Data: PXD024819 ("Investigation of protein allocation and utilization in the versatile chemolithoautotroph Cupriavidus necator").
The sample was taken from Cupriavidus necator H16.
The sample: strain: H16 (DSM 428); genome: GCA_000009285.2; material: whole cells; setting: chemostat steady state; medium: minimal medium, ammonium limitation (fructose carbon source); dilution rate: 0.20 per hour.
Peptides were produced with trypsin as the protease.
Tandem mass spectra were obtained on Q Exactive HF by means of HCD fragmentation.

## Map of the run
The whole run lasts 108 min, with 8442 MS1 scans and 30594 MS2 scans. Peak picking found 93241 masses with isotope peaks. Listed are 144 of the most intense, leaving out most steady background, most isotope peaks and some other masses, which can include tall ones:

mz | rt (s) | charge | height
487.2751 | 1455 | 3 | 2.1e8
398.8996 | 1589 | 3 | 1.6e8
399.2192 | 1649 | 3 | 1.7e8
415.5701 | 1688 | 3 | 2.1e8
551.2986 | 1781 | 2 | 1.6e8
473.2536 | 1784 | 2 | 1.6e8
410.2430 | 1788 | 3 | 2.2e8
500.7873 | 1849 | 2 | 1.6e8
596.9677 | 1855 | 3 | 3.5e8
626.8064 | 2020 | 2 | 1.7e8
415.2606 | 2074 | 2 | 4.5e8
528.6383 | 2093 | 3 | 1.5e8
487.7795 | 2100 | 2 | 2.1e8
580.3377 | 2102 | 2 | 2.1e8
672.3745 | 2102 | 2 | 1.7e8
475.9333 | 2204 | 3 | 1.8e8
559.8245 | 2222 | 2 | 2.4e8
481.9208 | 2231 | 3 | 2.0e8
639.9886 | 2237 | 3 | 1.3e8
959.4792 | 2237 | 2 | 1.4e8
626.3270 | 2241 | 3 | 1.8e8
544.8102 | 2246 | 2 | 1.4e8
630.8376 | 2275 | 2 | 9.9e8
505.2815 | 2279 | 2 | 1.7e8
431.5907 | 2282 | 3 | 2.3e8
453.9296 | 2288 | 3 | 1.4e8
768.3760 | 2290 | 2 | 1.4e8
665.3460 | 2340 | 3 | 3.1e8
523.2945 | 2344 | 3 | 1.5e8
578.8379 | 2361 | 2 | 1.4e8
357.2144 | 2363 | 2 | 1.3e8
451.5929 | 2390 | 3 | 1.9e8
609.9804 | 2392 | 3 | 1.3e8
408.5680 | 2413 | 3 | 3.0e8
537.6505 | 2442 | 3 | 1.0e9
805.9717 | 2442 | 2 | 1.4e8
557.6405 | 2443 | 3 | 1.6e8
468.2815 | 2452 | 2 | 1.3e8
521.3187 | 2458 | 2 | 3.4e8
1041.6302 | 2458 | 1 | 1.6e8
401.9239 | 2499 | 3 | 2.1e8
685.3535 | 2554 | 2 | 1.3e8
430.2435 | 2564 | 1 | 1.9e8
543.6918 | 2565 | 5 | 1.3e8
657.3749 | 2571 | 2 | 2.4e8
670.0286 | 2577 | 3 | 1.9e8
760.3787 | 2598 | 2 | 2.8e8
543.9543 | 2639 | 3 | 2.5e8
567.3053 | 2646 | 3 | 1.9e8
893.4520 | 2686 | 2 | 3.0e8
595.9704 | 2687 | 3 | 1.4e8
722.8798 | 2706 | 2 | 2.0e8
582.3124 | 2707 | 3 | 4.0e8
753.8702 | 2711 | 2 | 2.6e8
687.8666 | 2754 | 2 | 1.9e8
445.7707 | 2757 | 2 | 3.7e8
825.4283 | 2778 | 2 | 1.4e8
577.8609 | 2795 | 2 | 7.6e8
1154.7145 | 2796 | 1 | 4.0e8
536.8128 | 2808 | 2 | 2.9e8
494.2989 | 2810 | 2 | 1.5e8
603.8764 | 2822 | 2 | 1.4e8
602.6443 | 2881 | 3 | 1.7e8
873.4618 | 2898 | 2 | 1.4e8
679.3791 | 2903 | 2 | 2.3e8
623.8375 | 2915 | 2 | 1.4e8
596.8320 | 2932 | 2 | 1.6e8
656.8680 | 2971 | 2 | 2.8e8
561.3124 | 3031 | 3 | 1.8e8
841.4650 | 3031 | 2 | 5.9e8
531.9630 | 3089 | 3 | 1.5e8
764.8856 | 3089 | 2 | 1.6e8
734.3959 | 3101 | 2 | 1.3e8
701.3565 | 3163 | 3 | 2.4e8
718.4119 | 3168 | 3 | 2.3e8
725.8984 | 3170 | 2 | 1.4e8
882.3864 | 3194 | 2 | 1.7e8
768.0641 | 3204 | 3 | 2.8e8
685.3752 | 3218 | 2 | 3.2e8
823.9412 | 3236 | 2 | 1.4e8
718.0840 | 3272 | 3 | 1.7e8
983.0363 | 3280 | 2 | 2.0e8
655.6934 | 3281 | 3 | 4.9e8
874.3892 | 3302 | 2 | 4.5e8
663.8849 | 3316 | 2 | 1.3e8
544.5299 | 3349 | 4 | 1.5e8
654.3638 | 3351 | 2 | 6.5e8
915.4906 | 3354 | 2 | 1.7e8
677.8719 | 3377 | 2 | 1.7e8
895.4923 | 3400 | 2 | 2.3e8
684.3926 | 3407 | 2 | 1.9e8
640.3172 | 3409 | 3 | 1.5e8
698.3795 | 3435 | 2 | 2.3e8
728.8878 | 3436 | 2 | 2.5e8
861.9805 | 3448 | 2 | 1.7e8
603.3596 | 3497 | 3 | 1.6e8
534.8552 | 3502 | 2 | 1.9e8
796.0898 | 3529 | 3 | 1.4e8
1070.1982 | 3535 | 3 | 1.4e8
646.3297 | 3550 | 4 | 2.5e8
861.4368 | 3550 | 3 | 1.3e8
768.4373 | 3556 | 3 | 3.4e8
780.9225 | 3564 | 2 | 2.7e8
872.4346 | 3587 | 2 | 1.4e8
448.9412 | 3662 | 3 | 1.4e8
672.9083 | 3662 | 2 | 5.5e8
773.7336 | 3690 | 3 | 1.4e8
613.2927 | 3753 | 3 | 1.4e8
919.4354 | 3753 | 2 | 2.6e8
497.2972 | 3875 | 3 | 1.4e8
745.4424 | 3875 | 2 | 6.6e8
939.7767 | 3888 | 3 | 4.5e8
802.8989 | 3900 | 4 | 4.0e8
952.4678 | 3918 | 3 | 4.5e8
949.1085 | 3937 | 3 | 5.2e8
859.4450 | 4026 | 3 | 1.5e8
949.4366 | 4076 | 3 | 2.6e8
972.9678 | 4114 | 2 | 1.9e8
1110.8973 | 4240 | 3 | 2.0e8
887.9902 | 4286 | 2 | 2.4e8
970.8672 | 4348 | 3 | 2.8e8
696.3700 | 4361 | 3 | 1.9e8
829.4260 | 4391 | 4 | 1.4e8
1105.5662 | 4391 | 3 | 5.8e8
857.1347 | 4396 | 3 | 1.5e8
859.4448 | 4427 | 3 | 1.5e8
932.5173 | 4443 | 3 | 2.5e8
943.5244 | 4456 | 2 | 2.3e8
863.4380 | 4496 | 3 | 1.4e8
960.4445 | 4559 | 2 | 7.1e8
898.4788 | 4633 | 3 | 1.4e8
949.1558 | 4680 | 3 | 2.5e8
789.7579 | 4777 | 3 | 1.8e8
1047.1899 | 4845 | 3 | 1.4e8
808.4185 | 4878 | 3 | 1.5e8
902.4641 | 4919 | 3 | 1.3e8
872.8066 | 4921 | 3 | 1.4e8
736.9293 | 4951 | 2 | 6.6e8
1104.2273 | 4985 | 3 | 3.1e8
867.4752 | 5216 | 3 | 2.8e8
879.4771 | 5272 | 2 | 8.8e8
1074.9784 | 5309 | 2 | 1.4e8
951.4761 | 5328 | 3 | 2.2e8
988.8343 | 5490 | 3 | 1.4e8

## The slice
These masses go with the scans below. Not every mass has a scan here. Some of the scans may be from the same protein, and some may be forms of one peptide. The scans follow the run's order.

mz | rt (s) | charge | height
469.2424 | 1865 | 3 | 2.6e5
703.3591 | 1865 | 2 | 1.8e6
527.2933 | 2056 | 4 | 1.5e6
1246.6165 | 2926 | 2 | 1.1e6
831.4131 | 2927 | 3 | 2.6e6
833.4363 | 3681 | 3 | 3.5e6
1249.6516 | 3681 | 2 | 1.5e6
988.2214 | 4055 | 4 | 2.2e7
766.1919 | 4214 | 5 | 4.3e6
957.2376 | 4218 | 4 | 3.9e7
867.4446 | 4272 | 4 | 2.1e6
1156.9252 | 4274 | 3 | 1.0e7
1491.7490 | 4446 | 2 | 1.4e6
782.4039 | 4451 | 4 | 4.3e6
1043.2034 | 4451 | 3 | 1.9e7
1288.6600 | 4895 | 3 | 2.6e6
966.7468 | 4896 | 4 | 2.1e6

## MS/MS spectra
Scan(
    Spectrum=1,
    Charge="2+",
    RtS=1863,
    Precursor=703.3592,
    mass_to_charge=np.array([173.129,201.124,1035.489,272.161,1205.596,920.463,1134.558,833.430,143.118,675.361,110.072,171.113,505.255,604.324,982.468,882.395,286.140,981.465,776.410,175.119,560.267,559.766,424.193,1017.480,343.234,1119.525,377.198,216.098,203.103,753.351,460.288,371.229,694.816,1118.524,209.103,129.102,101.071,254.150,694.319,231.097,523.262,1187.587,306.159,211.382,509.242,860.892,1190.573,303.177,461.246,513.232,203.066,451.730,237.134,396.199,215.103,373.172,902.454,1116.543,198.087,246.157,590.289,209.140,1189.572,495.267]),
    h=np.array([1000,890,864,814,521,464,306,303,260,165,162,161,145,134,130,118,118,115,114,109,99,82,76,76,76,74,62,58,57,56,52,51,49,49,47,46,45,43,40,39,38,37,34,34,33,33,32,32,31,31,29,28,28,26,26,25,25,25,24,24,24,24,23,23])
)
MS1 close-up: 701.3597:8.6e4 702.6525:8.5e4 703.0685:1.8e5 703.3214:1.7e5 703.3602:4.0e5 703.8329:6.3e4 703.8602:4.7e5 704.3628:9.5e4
Best candidate: TVAVDSGTAVQAMR 99%
Protein: DNA-directed RNA polymerase subunit beta (rpoB, Q0K606)
Annotated peaks: 173.13 (a2); 201.12 (b2); 1035.49 (y10); 272.16 (b3); 1205.60 (y12); 920.46 (y9); 1134.56 (y11); 833.43 (y8); 143.12 (int. VA-CO); 675.36 (y6); 171.11 (int. VA); 505.26 (y4); 604.32 (y5); 286.14 (int. AVD); 776.41 (y7); 175.12 (y1); 1017.48 (y10-H2O); 343.23 (a4); 377.20 (y3); 371.23 (b4); 101.07 (immonium Q); 254.15 (b3-H2O); 1187.59 (y12-H2O); 306.16 (y2); 509.24 (y10-H2O²⁺); 203.07 (int. DS); 451.73 (y9-H2O²⁺); 215.10 (int. VD); 373.17 (int. AVDS); 902.45 (y9-H2O); 1116.54 (y11-H2O)

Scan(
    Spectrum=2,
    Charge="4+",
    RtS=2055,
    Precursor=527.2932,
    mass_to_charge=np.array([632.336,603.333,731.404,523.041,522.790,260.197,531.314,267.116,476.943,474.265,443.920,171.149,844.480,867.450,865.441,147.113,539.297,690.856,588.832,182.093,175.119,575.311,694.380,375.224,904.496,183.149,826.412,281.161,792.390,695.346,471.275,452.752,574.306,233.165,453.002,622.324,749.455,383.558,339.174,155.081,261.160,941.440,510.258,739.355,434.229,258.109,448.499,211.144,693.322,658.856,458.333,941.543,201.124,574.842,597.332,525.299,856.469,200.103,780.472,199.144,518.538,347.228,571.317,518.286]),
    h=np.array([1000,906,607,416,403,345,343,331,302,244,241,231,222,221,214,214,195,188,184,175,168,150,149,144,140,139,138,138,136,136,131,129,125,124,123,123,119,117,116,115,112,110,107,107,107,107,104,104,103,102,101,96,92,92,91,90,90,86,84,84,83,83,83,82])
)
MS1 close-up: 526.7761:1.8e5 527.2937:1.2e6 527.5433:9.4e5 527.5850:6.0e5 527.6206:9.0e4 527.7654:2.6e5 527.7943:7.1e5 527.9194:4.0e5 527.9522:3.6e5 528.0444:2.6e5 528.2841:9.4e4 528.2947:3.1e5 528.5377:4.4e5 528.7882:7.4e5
Best candidate: QAVPC[Carbamidomethyl]LRPDKPLVGTGIER 99%
Protein: DNA-directed RNA polymerase subunit beta (rpoB, Q0K606)
Annotated peaks: 632.34 (y6); 603.33 (y16³⁺); 731.40 (y7); 523.04 (precursor-NH3⁴⁺); 522.79 (precursor-H2O⁴⁺); 474.27 (y4); 182.09 (b2-H2O); 175.12 (y1); 575.31 (y5); 904.50 (y16²⁺); 183.15 (int. PL-CO); 281.16 (b3-H2O); 471.28 (y9²⁺); 452.75 (y16⁴⁺); 574.31 (b10-H2O²⁺); 453.00 (y16⁴⁺ 13C); 510.26 (b9-H2O²⁺); 739.36 (int. PC[Carbamidomethyl]LRPD); 211.14 (int. PL); 941.54 (y9); 200.10 (b2)

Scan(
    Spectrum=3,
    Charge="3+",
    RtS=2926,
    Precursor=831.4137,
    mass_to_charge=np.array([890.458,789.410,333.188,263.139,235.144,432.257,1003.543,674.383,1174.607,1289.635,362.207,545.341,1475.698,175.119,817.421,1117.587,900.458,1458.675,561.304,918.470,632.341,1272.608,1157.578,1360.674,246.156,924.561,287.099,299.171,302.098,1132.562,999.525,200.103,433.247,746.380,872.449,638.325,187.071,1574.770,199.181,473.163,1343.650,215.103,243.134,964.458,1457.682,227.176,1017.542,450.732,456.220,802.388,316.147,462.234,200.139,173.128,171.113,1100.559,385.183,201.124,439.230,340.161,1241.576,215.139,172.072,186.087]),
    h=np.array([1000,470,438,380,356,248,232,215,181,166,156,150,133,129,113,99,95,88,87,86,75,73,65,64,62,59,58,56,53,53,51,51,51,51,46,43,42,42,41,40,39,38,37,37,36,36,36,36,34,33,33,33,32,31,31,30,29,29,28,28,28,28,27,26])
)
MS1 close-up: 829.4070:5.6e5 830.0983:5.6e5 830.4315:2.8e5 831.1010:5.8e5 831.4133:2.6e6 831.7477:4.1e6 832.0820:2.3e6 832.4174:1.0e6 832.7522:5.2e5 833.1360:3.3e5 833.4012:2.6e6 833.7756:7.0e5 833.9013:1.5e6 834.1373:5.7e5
Best candidate: YVVAQANATVDADGNLTDELVSAR 99%
Protein: DNA-directed RNA polymerase subunit beta (rpoB, Q0K606)
Annotated peaks: 890.46 (y8); 789.41 (y7); 333.19 (y3); 263.14 (b2); 235.14 (a2); 432.26 (y4); 1003.54 (y9); 674.38 (y6); 1174.61 (y11); 1289.64 (y12); 362.21 (b3); 545.34 (y5); 1475.70 (y14); 175.12 (y1); 817.42 (b8); 1117.59 (y10); 900.46 (b9-H2O); 1458.68 (y14-NH3); 561.30 (b5); 918.47 (b9); 632.34 (b6); 1272.61 (y12-NH3); 1157.58 (y11-NH3); 1360.67 (y13); 246.16 (y2); 287.10 (int. DGN); 299.17 (int. VAQ); 302.10 (int. DAD); 1132.56 (b11); 999.53 (b10-H2O); 200.10 (int. AQ); 433.25 (b4); 746.38 (b7); 872.45 (y8-H2O); 187.07 (int. DA); 1574.77 (y15); 1343.65 (y13-NH3); 215.10 (int. VD); 243.13 (int. EL); 1457.68 (y14-H2O); 1017.54 (b10); 173.13 (int. TV-CO); 171.11 (int. VA); 1100.56 (y10-NH3); 385.18 (int. AQAN); 201.12 (int. TV); 215.14 (int. LT); 172.07 (int. GN); 186.09 (int. AN)

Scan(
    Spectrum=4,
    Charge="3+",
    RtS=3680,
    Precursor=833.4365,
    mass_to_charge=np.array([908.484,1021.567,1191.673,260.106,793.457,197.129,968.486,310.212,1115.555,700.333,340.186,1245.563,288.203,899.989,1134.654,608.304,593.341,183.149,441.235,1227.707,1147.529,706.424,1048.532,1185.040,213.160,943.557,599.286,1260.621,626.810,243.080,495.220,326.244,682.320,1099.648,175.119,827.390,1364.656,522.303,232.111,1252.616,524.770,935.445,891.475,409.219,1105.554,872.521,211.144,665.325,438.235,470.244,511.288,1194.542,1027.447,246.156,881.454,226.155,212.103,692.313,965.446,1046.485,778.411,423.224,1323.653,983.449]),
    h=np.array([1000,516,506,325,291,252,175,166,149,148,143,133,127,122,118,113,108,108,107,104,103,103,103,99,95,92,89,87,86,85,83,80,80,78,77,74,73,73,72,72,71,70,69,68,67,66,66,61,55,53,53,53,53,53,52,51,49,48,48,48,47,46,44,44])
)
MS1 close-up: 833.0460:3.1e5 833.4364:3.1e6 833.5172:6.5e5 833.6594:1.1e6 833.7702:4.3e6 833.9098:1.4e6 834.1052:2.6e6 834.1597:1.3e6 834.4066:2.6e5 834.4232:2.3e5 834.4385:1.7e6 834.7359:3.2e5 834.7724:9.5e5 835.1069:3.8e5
Best candidate: VC[Carbamidomethyl]PIETPEGPNIGLIN[Deamidated]SLALYAR 99%
Protein: DNA-directed RNA polymerase subunit beta (rpoB, Q0K606)
Annotated peaks: 908.48 (y8); 1021.57 (y9); 1191.67 (y11); 260.11 (b2); 793.46 (y7); 700.33 (b6); 340.19 (int. PIE); 899.99 (y17²⁺); 1134.65 (y10); 608.30 (int. PEGPNI); 593.34 (y5); 183.15 (int. PI-CO); 441.24 (int. PIET); 706.42 (y6); 599.29 (b5); 495.22 (int. PEGPN); 682.32 (b6-H2O); 175.12 (y1); 1364.66 (b13); 522.30 (y4); 232.11 (a2); 409.22 (y3); 211.14 (int. PI); 470.24 (b4); 511.29 (y9²⁺); 1194.54 (b11); 246.16 (y2); 212.10 (int. PN); 965.45 (b9-H2O); 983.45 (b9)

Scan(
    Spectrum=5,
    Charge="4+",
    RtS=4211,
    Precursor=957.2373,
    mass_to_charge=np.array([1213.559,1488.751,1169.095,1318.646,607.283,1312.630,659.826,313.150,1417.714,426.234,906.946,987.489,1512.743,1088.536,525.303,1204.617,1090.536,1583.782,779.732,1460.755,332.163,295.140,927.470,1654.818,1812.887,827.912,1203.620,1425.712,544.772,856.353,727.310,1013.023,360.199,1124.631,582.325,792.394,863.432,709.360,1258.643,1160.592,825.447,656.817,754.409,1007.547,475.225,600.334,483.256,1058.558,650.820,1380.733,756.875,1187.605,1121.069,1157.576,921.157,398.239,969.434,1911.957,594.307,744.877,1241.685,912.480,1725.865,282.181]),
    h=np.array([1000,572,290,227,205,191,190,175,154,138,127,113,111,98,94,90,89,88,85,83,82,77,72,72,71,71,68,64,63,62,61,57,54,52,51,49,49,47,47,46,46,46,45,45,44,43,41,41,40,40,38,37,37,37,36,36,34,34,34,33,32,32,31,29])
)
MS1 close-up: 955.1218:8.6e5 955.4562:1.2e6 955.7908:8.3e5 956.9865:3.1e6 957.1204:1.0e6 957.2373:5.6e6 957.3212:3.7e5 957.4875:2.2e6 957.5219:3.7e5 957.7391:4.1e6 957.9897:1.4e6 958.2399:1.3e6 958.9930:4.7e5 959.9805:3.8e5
Best candidate: MVTPDRVQYIDVAPSQIVSAAASLVPFLEHDDANR via the M+1 peak 99%
Protein: DNA-directed RNA polymerase subunit beta (rpoB, Q0K606)
Annotated peaks: 1213.56 (y10); 1488.75 (b13); 1169.10 (y22²⁺); 1318.65 (b11); 607.28 (y10²⁺); 1312.63 (y11); 659.83 (b11²⁺); 313.15 (int. PSQ); 1417.71 (b12); 426.23 (int. PSQI); 906.95 (y17²⁺); 1512.74 (y13); 525.30 (int. PSQIV); 1204.62 (y23²⁺); 1090.54 (b9); 1583.78 (y14); 779.73 (y22³⁺); 1460.76 (a13); 332.16 (b3); 295.14 (int. PSQ-H2O); 927.47 (b8); 1654.82 (y15); 1812.89 (y17); 827.91 (y15²⁺); 1203.62 (b10); 1425.71 (y12); 856.35 (y7); 727.31 (y6); 1013.02 (y19²⁺); 360.20 (y3); 792.39 (y14²⁺); 863.43 (y16²⁺); 709.36 (b12²⁺); 1160.59 (y22-NH3²⁺); 656.82 (y11²⁺); 475.23 (y4); 650.82 (b11-H2O²⁺); 756.88 (y13²⁺); 969.43 (y8); 1911.96 (y18); 744.88 (b13²⁺); 1725.87 (y16)

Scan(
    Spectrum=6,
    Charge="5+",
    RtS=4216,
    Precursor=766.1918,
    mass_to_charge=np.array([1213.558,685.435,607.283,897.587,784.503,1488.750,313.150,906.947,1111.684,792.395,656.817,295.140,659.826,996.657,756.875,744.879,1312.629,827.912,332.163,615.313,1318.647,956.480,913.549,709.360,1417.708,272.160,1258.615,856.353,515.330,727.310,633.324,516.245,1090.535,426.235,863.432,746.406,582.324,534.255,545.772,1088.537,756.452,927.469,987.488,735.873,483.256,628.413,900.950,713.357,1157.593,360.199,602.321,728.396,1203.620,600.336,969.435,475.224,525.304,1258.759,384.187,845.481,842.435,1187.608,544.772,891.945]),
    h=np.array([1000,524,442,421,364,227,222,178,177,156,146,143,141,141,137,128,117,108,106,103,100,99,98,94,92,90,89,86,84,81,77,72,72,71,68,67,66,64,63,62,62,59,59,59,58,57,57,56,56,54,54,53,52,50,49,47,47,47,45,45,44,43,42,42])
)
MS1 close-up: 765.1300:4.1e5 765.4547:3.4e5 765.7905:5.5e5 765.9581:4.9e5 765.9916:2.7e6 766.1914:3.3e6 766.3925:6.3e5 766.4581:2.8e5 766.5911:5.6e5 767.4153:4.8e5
Best candidate: MVTPDRVQYIDVAPSQIVSAAASLVPFLEHDDANR via the M+2 peak 99%
Protein: DNA-directed RNA polymerase subunit beta (rpoB, Q0K606)
Annotated peaks: 1213.56 (y10); 607.28 (y10²⁺); 1488.75 (b13); 313.15 (int. PSQ); 906.95 (y17²⁺); 792.40 (y14²⁺); 656.82 (y11²⁺); 295.14 (int. PSQ-H2O); 659.83 (b11²⁺); 756.88 (y13²⁺); 744.88 (b13²⁺); 1312.63 (y11); 827.91 (y15²⁺); 332.16 (b3); 1318.65 (b11); 956.48 (y18²⁺); 709.36 (b12²⁺); 1417.71 (b12); 272.16 (int. ASL); 856.35 (y7); 727.31 (y6); 1090.54 (b9); 426.24 (int. PSQI); 863.43 (y16²⁺); 545.77 (b9²⁺); 927.47 (b8); 735.87 (b13-H2O²⁺); 900.95 (b16²⁺); 713.36 (y12²⁺); 360.20 (y3); 1203.62 (b10); 969.44 (y8); 475.22 (y4); 525.30 (int. PSQIV); 384.19 (int. APSQ); 891.95 (b16-H2O²⁺)

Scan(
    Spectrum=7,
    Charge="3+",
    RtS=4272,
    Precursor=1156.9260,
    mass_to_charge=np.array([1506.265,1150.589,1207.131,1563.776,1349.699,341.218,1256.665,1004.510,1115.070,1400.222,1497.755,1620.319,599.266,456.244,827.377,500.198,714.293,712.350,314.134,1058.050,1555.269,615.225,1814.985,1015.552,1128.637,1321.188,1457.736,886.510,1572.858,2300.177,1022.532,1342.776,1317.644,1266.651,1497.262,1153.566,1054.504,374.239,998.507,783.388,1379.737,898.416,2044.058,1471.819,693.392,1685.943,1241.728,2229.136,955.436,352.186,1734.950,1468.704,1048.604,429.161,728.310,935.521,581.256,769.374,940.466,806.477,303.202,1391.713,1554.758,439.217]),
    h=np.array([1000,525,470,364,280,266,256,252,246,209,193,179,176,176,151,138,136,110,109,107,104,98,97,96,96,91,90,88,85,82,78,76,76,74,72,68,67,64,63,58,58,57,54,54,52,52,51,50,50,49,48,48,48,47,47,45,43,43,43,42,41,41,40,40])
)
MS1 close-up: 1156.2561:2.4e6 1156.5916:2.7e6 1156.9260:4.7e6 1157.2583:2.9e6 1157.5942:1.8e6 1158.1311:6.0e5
Best candidate: NIIDPDTGEVIANANDELTETLLENLREAGVK via the M+2 peak 99%
Protein: DNA-directed RNA polymerase subunit beta (rpoB, Q0K606)
Annotated peaks: 1506.27 (y28²⁺); 1150.59 (y21²⁺); 1207.13 (y22²⁺); 1563.78 (y29²⁺); 1349.70 (y25²⁺); 341.22 (b3); 1256.67 (y23²⁺); 1115.07 (y20²⁺); 1400.22 (y26²⁺); 1497.76 (y28-NH3²⁺); 1620.32 (y30²⁺); 599.27 (int. PDTGEV); 456.24 (b4); 500.20 (int. PDTGE); 314.13 (int. PDT); 1058.05 (y19²⁺); 1555.27 (y29-NH3²⁺); 1814.99 (y16); 1015.55 (y9); 1128.64 (y10); 1321.19 (y24²⁺); 1457.74 (y27²⁺); 886.51 (y8); 1572.86 (y14); 2300.18 (y21); 1022.53 (y18²⁺); 1342.78 (y12); 1497.26 (y28-H2O²⁺); 1054.50 (b10); 374.24 (y4); 2044.06 (y18); 1471.82 (y13); 1685.94 (y15); 1241.73 (y11); 2229.14 (y20); 955.44 (b9); 429.16 (int. DPDT); 769.37 (b7); 303.20 (y3); 1391.71 (y26-NH3²⁺); 1554.76 (y29-H2O²⁺); 439.22 (b4-NH3)

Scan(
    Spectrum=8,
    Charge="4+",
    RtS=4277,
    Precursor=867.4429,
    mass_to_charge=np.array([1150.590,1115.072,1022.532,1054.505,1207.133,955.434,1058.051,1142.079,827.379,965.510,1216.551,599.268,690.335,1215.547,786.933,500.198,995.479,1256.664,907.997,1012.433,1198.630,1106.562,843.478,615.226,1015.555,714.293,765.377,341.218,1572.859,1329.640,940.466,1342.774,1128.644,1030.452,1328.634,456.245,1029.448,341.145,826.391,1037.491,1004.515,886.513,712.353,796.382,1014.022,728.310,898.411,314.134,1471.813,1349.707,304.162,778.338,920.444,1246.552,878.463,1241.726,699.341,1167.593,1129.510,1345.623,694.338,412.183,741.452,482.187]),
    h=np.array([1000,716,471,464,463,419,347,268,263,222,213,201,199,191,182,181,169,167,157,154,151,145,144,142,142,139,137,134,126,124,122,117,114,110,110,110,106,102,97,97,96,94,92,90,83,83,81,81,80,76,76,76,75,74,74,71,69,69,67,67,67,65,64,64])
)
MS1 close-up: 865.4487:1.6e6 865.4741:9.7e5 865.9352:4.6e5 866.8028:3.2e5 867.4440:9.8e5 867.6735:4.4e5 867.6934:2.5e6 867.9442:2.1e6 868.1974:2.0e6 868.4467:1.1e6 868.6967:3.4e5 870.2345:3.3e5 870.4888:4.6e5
Best candidate: NIIDPDTGEVIANANDELTETLLENLREAGVK 99%
Protein: DNA-directed RNA polymerase subunit beta (rpoB, Q0K606)
Annotated peaks: 1150.59 (y21²⁺); 1115.07 (y20²⁺); 1022.53 (y18²⁺); 1054.51 (b10); 1207.13 (y22²⁺); 955.43 (b9); 1058.05 (y19²⁺); 1142.08 (y21-NH3²⁺); 965.51 (y17²⁺); 599.27 (int. PDTGEV); 786.93 (y14²⁺); 500.20 (int. PDTGE); 1256.66 (y23²⁺); 908.00 (y16²⁺); 1198.63 (y22-NH3²⁺); 1106.56 (y20-NH3²⁺); 843.48 (y15²⁺); 1015.56 (y9); 341.22 (b3); 1572.86 (y14); 1342.77 (y12); 1128.64 (y10); 456.25 (b4); 826.39 (b8); 1004.52 (y28³⁺); 886.51 (y8); 1014.02 (y18-NH3²⁺); 314.13 (int. PDT); 1471.81 (y13); 1349.71 (y25²⁺); 1241.73 (y11); 1167.59 (b11)

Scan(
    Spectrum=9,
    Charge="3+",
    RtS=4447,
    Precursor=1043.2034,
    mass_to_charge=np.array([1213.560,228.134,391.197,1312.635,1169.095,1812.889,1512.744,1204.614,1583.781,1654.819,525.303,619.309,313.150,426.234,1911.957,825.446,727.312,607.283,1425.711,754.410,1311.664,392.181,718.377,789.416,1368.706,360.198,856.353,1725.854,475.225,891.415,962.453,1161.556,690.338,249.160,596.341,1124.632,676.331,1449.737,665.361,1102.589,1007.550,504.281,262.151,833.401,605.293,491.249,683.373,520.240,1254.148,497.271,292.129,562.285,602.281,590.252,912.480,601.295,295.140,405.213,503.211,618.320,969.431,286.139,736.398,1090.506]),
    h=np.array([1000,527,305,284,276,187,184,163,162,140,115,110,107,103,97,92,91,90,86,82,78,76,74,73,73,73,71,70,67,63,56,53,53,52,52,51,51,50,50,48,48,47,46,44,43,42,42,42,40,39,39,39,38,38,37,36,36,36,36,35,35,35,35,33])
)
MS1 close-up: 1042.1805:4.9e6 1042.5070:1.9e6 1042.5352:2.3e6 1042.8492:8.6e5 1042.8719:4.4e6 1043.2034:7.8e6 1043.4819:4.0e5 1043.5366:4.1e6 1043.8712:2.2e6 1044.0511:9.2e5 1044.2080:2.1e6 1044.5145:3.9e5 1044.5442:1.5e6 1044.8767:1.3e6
Best candidate: VQYIDVAPSQIVSAAASLVPFLEHDDANR via the M+2 peak 99%
Protein: DNA-directed RNA polymerase subunit beta (rpoB, Q0K606)
Annotated peaks: 1213.56 (y10); 228.13 (b2); 391.20 (b3); 1312.64 (y11); 1169.10 (y22²⁺); 1812.89 (y17); 1512.74 (y13); 1204.61 (y23²⁺); 1583.78 (y14); 1654.82 (y15); 525.30 (int. PSQIV); 619.31 (b5); 313.15 (int. PSQ); 426.23 (int. PSQI); 1911.96 (y18); 727.31 (y6); 607.28 (y10²⁺); 1425.71 (y12); 1311.66 (y25²⁺); 392.18 (int. YID); 718.38 (b6); 789.42 (b7); 360.20 (y3); 856.35 (y7); 1725.85 (y16); 475.23 (y4); 1449.74 (y27²⁺); 504.28 (b4); 491.25 (int. YIDV); 520.24 (int. QYID); 1254.15 (y24²⁺); 292.13 (int. QY); 602.28 (b5-NH3); 590.25 (y5); 601.30 (b5-H2O); 295.14 (int. PSQ-H2O); 405.21 (int. QYI); 969.43 (y8); 286.14 (int. DVA)

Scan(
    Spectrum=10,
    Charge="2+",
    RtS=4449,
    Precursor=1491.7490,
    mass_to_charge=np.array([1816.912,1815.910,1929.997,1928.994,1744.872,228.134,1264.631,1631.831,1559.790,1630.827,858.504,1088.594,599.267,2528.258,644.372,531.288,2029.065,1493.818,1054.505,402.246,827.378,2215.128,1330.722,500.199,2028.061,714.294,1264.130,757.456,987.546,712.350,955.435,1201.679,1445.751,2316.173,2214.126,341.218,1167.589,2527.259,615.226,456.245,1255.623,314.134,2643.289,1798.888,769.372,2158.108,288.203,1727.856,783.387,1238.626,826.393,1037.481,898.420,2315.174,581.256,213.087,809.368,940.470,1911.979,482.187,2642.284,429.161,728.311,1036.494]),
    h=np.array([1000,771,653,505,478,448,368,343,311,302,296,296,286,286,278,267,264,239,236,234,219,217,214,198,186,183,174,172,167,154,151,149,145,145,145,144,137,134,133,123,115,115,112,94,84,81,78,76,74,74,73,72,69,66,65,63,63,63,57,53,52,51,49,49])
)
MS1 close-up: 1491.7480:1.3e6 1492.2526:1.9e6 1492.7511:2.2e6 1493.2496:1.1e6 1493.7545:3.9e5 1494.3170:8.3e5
Relative to scan 8, the neutral mass is about 484.26 Da lighter. Recurring here: scan 8's b3, b4, b8, b9, b10 and b11. Shifted by that mass: scan 8's y8 to 402.25 (y3 here), y9 to 531.29 (y4 here), y10 to 644.37 (y5 here), y11 to 757.46 (y6 here), y12 to 858.50 (y7 here).
Best candidate: NIIDPDTGEVIANANDELTETLLENLR 99%
Protein: DNA-directed RNA polymerase subunit beta (rpoB, Q0K606)
Annotated peaks: 1816.91 (y16 13C); 1815.91 (y16); 1930.00 (y17 13C); 1928.99 (y17); 1744.87 (y15); 228.13 (b2); 1264.63 (y23²⁺ 13C); 1631.83 (y14 13C); 1559.79 (y13); 1630.83 (y14); 858.50 (y7); 1088.59 (y9); 599.27 (int. PDTGEV); 2528.26 (y23 13C); 644.37 (y5); 531.29 (y4); 2029.07 (y18 13C); 1054.51 (b10); 402.25 (y3); 2215.13 (y20 13C); 1330.72 (y11); 500.20 (int. PDTGE); 2028.06 (y18); 1264.13 (y23²⁺); 757.46 (y6); 987.55 (y8); 955.44 (b9); 1201.68 (y10); 1445.75 (y12); 2316.17 (y21 13C); 2214.13 (y20); 341.22 (b3); 1167.59 (b11); 2527.26 (y23); 456.25 (b4); 1255.62 (y23-NH3²⁺); 314.13 (int. PDT); 2643.29 (y24 13C); 1798.89 (y16-NH3); 769.37 (b7); 288.20 (y2); 1727.86 (y15-NH3); 1238.63 (b12); 826.39 (b8); 1037.48 (b10-NH3); 2315.17 (y21); 213.09 (int. DP); 809.37 (b8-NH3); 1911.98 (y17-NH3); 2642.28 (y24); 429.16 (int. DPDT); 1036.49 (b10-H2O)

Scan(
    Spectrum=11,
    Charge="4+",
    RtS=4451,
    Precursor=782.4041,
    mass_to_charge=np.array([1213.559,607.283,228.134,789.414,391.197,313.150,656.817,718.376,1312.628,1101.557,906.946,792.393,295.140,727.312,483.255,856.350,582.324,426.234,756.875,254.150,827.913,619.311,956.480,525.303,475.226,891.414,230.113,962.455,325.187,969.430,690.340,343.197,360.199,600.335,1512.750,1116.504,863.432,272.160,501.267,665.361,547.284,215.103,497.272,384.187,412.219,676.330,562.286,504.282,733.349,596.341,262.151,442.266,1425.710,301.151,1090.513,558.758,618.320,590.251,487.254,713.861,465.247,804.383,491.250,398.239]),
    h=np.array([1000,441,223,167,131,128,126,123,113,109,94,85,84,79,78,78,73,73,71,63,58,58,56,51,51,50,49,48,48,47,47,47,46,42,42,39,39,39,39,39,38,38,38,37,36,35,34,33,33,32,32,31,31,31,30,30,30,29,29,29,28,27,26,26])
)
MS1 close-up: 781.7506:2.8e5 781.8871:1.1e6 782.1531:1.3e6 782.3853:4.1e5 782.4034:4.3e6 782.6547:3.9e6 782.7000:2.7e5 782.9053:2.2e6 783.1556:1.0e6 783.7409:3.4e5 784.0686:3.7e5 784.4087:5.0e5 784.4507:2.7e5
Best candidate: VQYIDVAPSQIVSAAASLVPFLEHDDANR via the M+1 peak 99%
Protein: DNA-directed RNA polymerase subunit beta (rpoB, Q0K606)
Annotated peaks: 1213.56 (y10); 607.28 (y10²⁺); 228.13 (b2); 789.41 (b7); 391.20 (b3); 313.15 (int. PSQ); 656.82 (y11²⁺); 718.38 (b6); 1312.63 (y11); 1101.56 (b10); 906.95 (y17²⁺); 792.39 (y14²⁺); 295.14 (int. PSQ-H2O); 727.31 (y6); 856.35 (y7); 426.23 (int. PSQI); 756.88 (y13²⁺); 254.15 (int. ASL-H2O); 827.91 (y15²⁺); 619.31 (b5); 956.48 (y18²⁺); 525.30 (int. PSQIV); 475.23 (y4); 230.11 (int. SAA); 969.43 (y8); 343.20 (int. AASL); 360.20 (y3); 1512.75 (y13); 1116.50 (y9); 863.43 (y16²⁺); 272.16 (int. ASL); 215.10 (int. DV); 384.19 (int. APSQ); 504.28 (b4); 1425.71 (y12); 301.15 (int. SAAA); 558.76 (y9²⁺); 590.25 (y5); 487.25 (b4-NH3); 491.25 (int. YIDV)

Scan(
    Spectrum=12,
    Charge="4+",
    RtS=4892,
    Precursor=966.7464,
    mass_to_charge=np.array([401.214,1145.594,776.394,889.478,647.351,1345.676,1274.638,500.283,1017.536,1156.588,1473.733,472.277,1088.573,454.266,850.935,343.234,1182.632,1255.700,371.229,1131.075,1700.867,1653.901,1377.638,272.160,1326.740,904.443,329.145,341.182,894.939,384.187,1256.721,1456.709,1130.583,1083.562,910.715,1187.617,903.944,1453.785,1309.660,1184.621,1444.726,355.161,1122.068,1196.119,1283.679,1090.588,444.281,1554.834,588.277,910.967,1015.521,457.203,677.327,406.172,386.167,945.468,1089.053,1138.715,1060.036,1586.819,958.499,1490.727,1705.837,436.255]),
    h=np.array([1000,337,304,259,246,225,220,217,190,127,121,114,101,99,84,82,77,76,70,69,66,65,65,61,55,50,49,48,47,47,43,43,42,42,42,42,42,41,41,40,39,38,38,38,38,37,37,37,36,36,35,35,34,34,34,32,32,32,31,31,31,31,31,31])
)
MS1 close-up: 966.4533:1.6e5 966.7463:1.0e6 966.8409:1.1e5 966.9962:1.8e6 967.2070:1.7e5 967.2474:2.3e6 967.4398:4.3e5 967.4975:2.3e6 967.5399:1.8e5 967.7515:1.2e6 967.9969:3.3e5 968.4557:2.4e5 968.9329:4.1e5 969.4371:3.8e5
Best candidate: SIGLTPEQILAHFFVFDNFTLQAEGAQLEFVPER 99%
Protein: DNA-directed RNA polymerase subunit beta (rpoB, Q0K606)
Annotated peaks: 401.21 (y3); 1145.59 (y10); 776.39 (y6); 889.48 (y7); 647.35 (y5); 1345.68 (y12); 1274.64 (y11); 500.28 (y4); 1017.54 (y8); 1473.73 (y13); 472.28 (b5); 1088.57 (y9); 454.27 (b5-H2O); 343.23 (a4); 371.23 (b4); 1131.08 (b20-NH3²⁺); 1653.90 (b15); 272.16 (int. GLT); 329.15 (int. QAE); 384.19 (y3-NH3); 1456.71 (y13-NH3); 1130.58 (b20-H2O²⁺); 1187.62 (b21-NH3²⁺); 355.16 (int. PEQ); 1196.12 (b21²⁺); 444.28 (a5); 1554.83 (b14); 1015.52 (b18²⁺); 386.17 (int. QAEG); 1089.05 (b19²⁺); 1586.82 (y14); 958.50 (b17²⁺)

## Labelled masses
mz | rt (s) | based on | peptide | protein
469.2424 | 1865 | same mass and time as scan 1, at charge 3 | TVAVDSGTAVQAMR | rpoB
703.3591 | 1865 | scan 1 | TVAVDSGTAVQAMR | rpoB
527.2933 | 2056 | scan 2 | QAVPC[Carbamidomethyl]LRPDKPLVGTGIER | rpoB
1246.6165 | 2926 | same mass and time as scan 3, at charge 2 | YVVAQANATVDADGNLTDELVSAR | rpoB
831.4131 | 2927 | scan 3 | YVVAQANATVDADGNLTDELVSAR | rpoB
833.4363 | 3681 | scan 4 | VC[Carbamidomethyl]PIETPEGPNIGLIN[Deamidated]SLALYAR | rpoB
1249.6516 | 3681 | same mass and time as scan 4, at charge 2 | VC[Carbamidomethyl]PIETPEGPNIGLIN[Deamidated]SLALYAR | rpoB
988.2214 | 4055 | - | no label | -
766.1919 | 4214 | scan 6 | MVTPDRVQYIDVAPSQIVSAAASLVPFLEHDDANR via the M+2 peak | rpoB
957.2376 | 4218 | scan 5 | MVTPDRVQYIDVAPSQIVSAAASLVPFLEHDDANR via the M+1 peak | rpoB
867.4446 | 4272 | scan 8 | NIIDPDTGEVIANANDELTETLLENLREAGVK | rpoB
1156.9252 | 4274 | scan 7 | NIIDPDTGEVIANANDELTETLLENLREAGVK via the M+2 peak | rpoB
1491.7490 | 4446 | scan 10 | NIIDPDTGEVIANANDELTETLLENLR | rpoB
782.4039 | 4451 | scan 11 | VQYIDVAPSQIVSAAASLVPFLEHDDANR via the M+1 peak | rpoB
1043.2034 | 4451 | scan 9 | VQYIDVAPSQIVSAAASLVPFLEHDDANR via the M+2 peak | rpoB
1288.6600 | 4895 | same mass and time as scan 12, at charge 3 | SIGLTPEQILAHFFVFDNFTLQAEGAQLEFVPER | rpoB
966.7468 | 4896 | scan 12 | SIGLTPEQILAHFFVFDNFTLQAEGAQLEFVPER | rpoB

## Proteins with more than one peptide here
- Scans 1, 2, 3, 4, 5, 6, 7, 8, 9, 10, 11 and 12: 9 peptides of DNA-directed RNA polymerase subunit beta (rpoB, Q0K606). These scans cover residues 215-248, 304-335, 562-584, 618-641, 650-684 and 694-726 of its 1368 residues.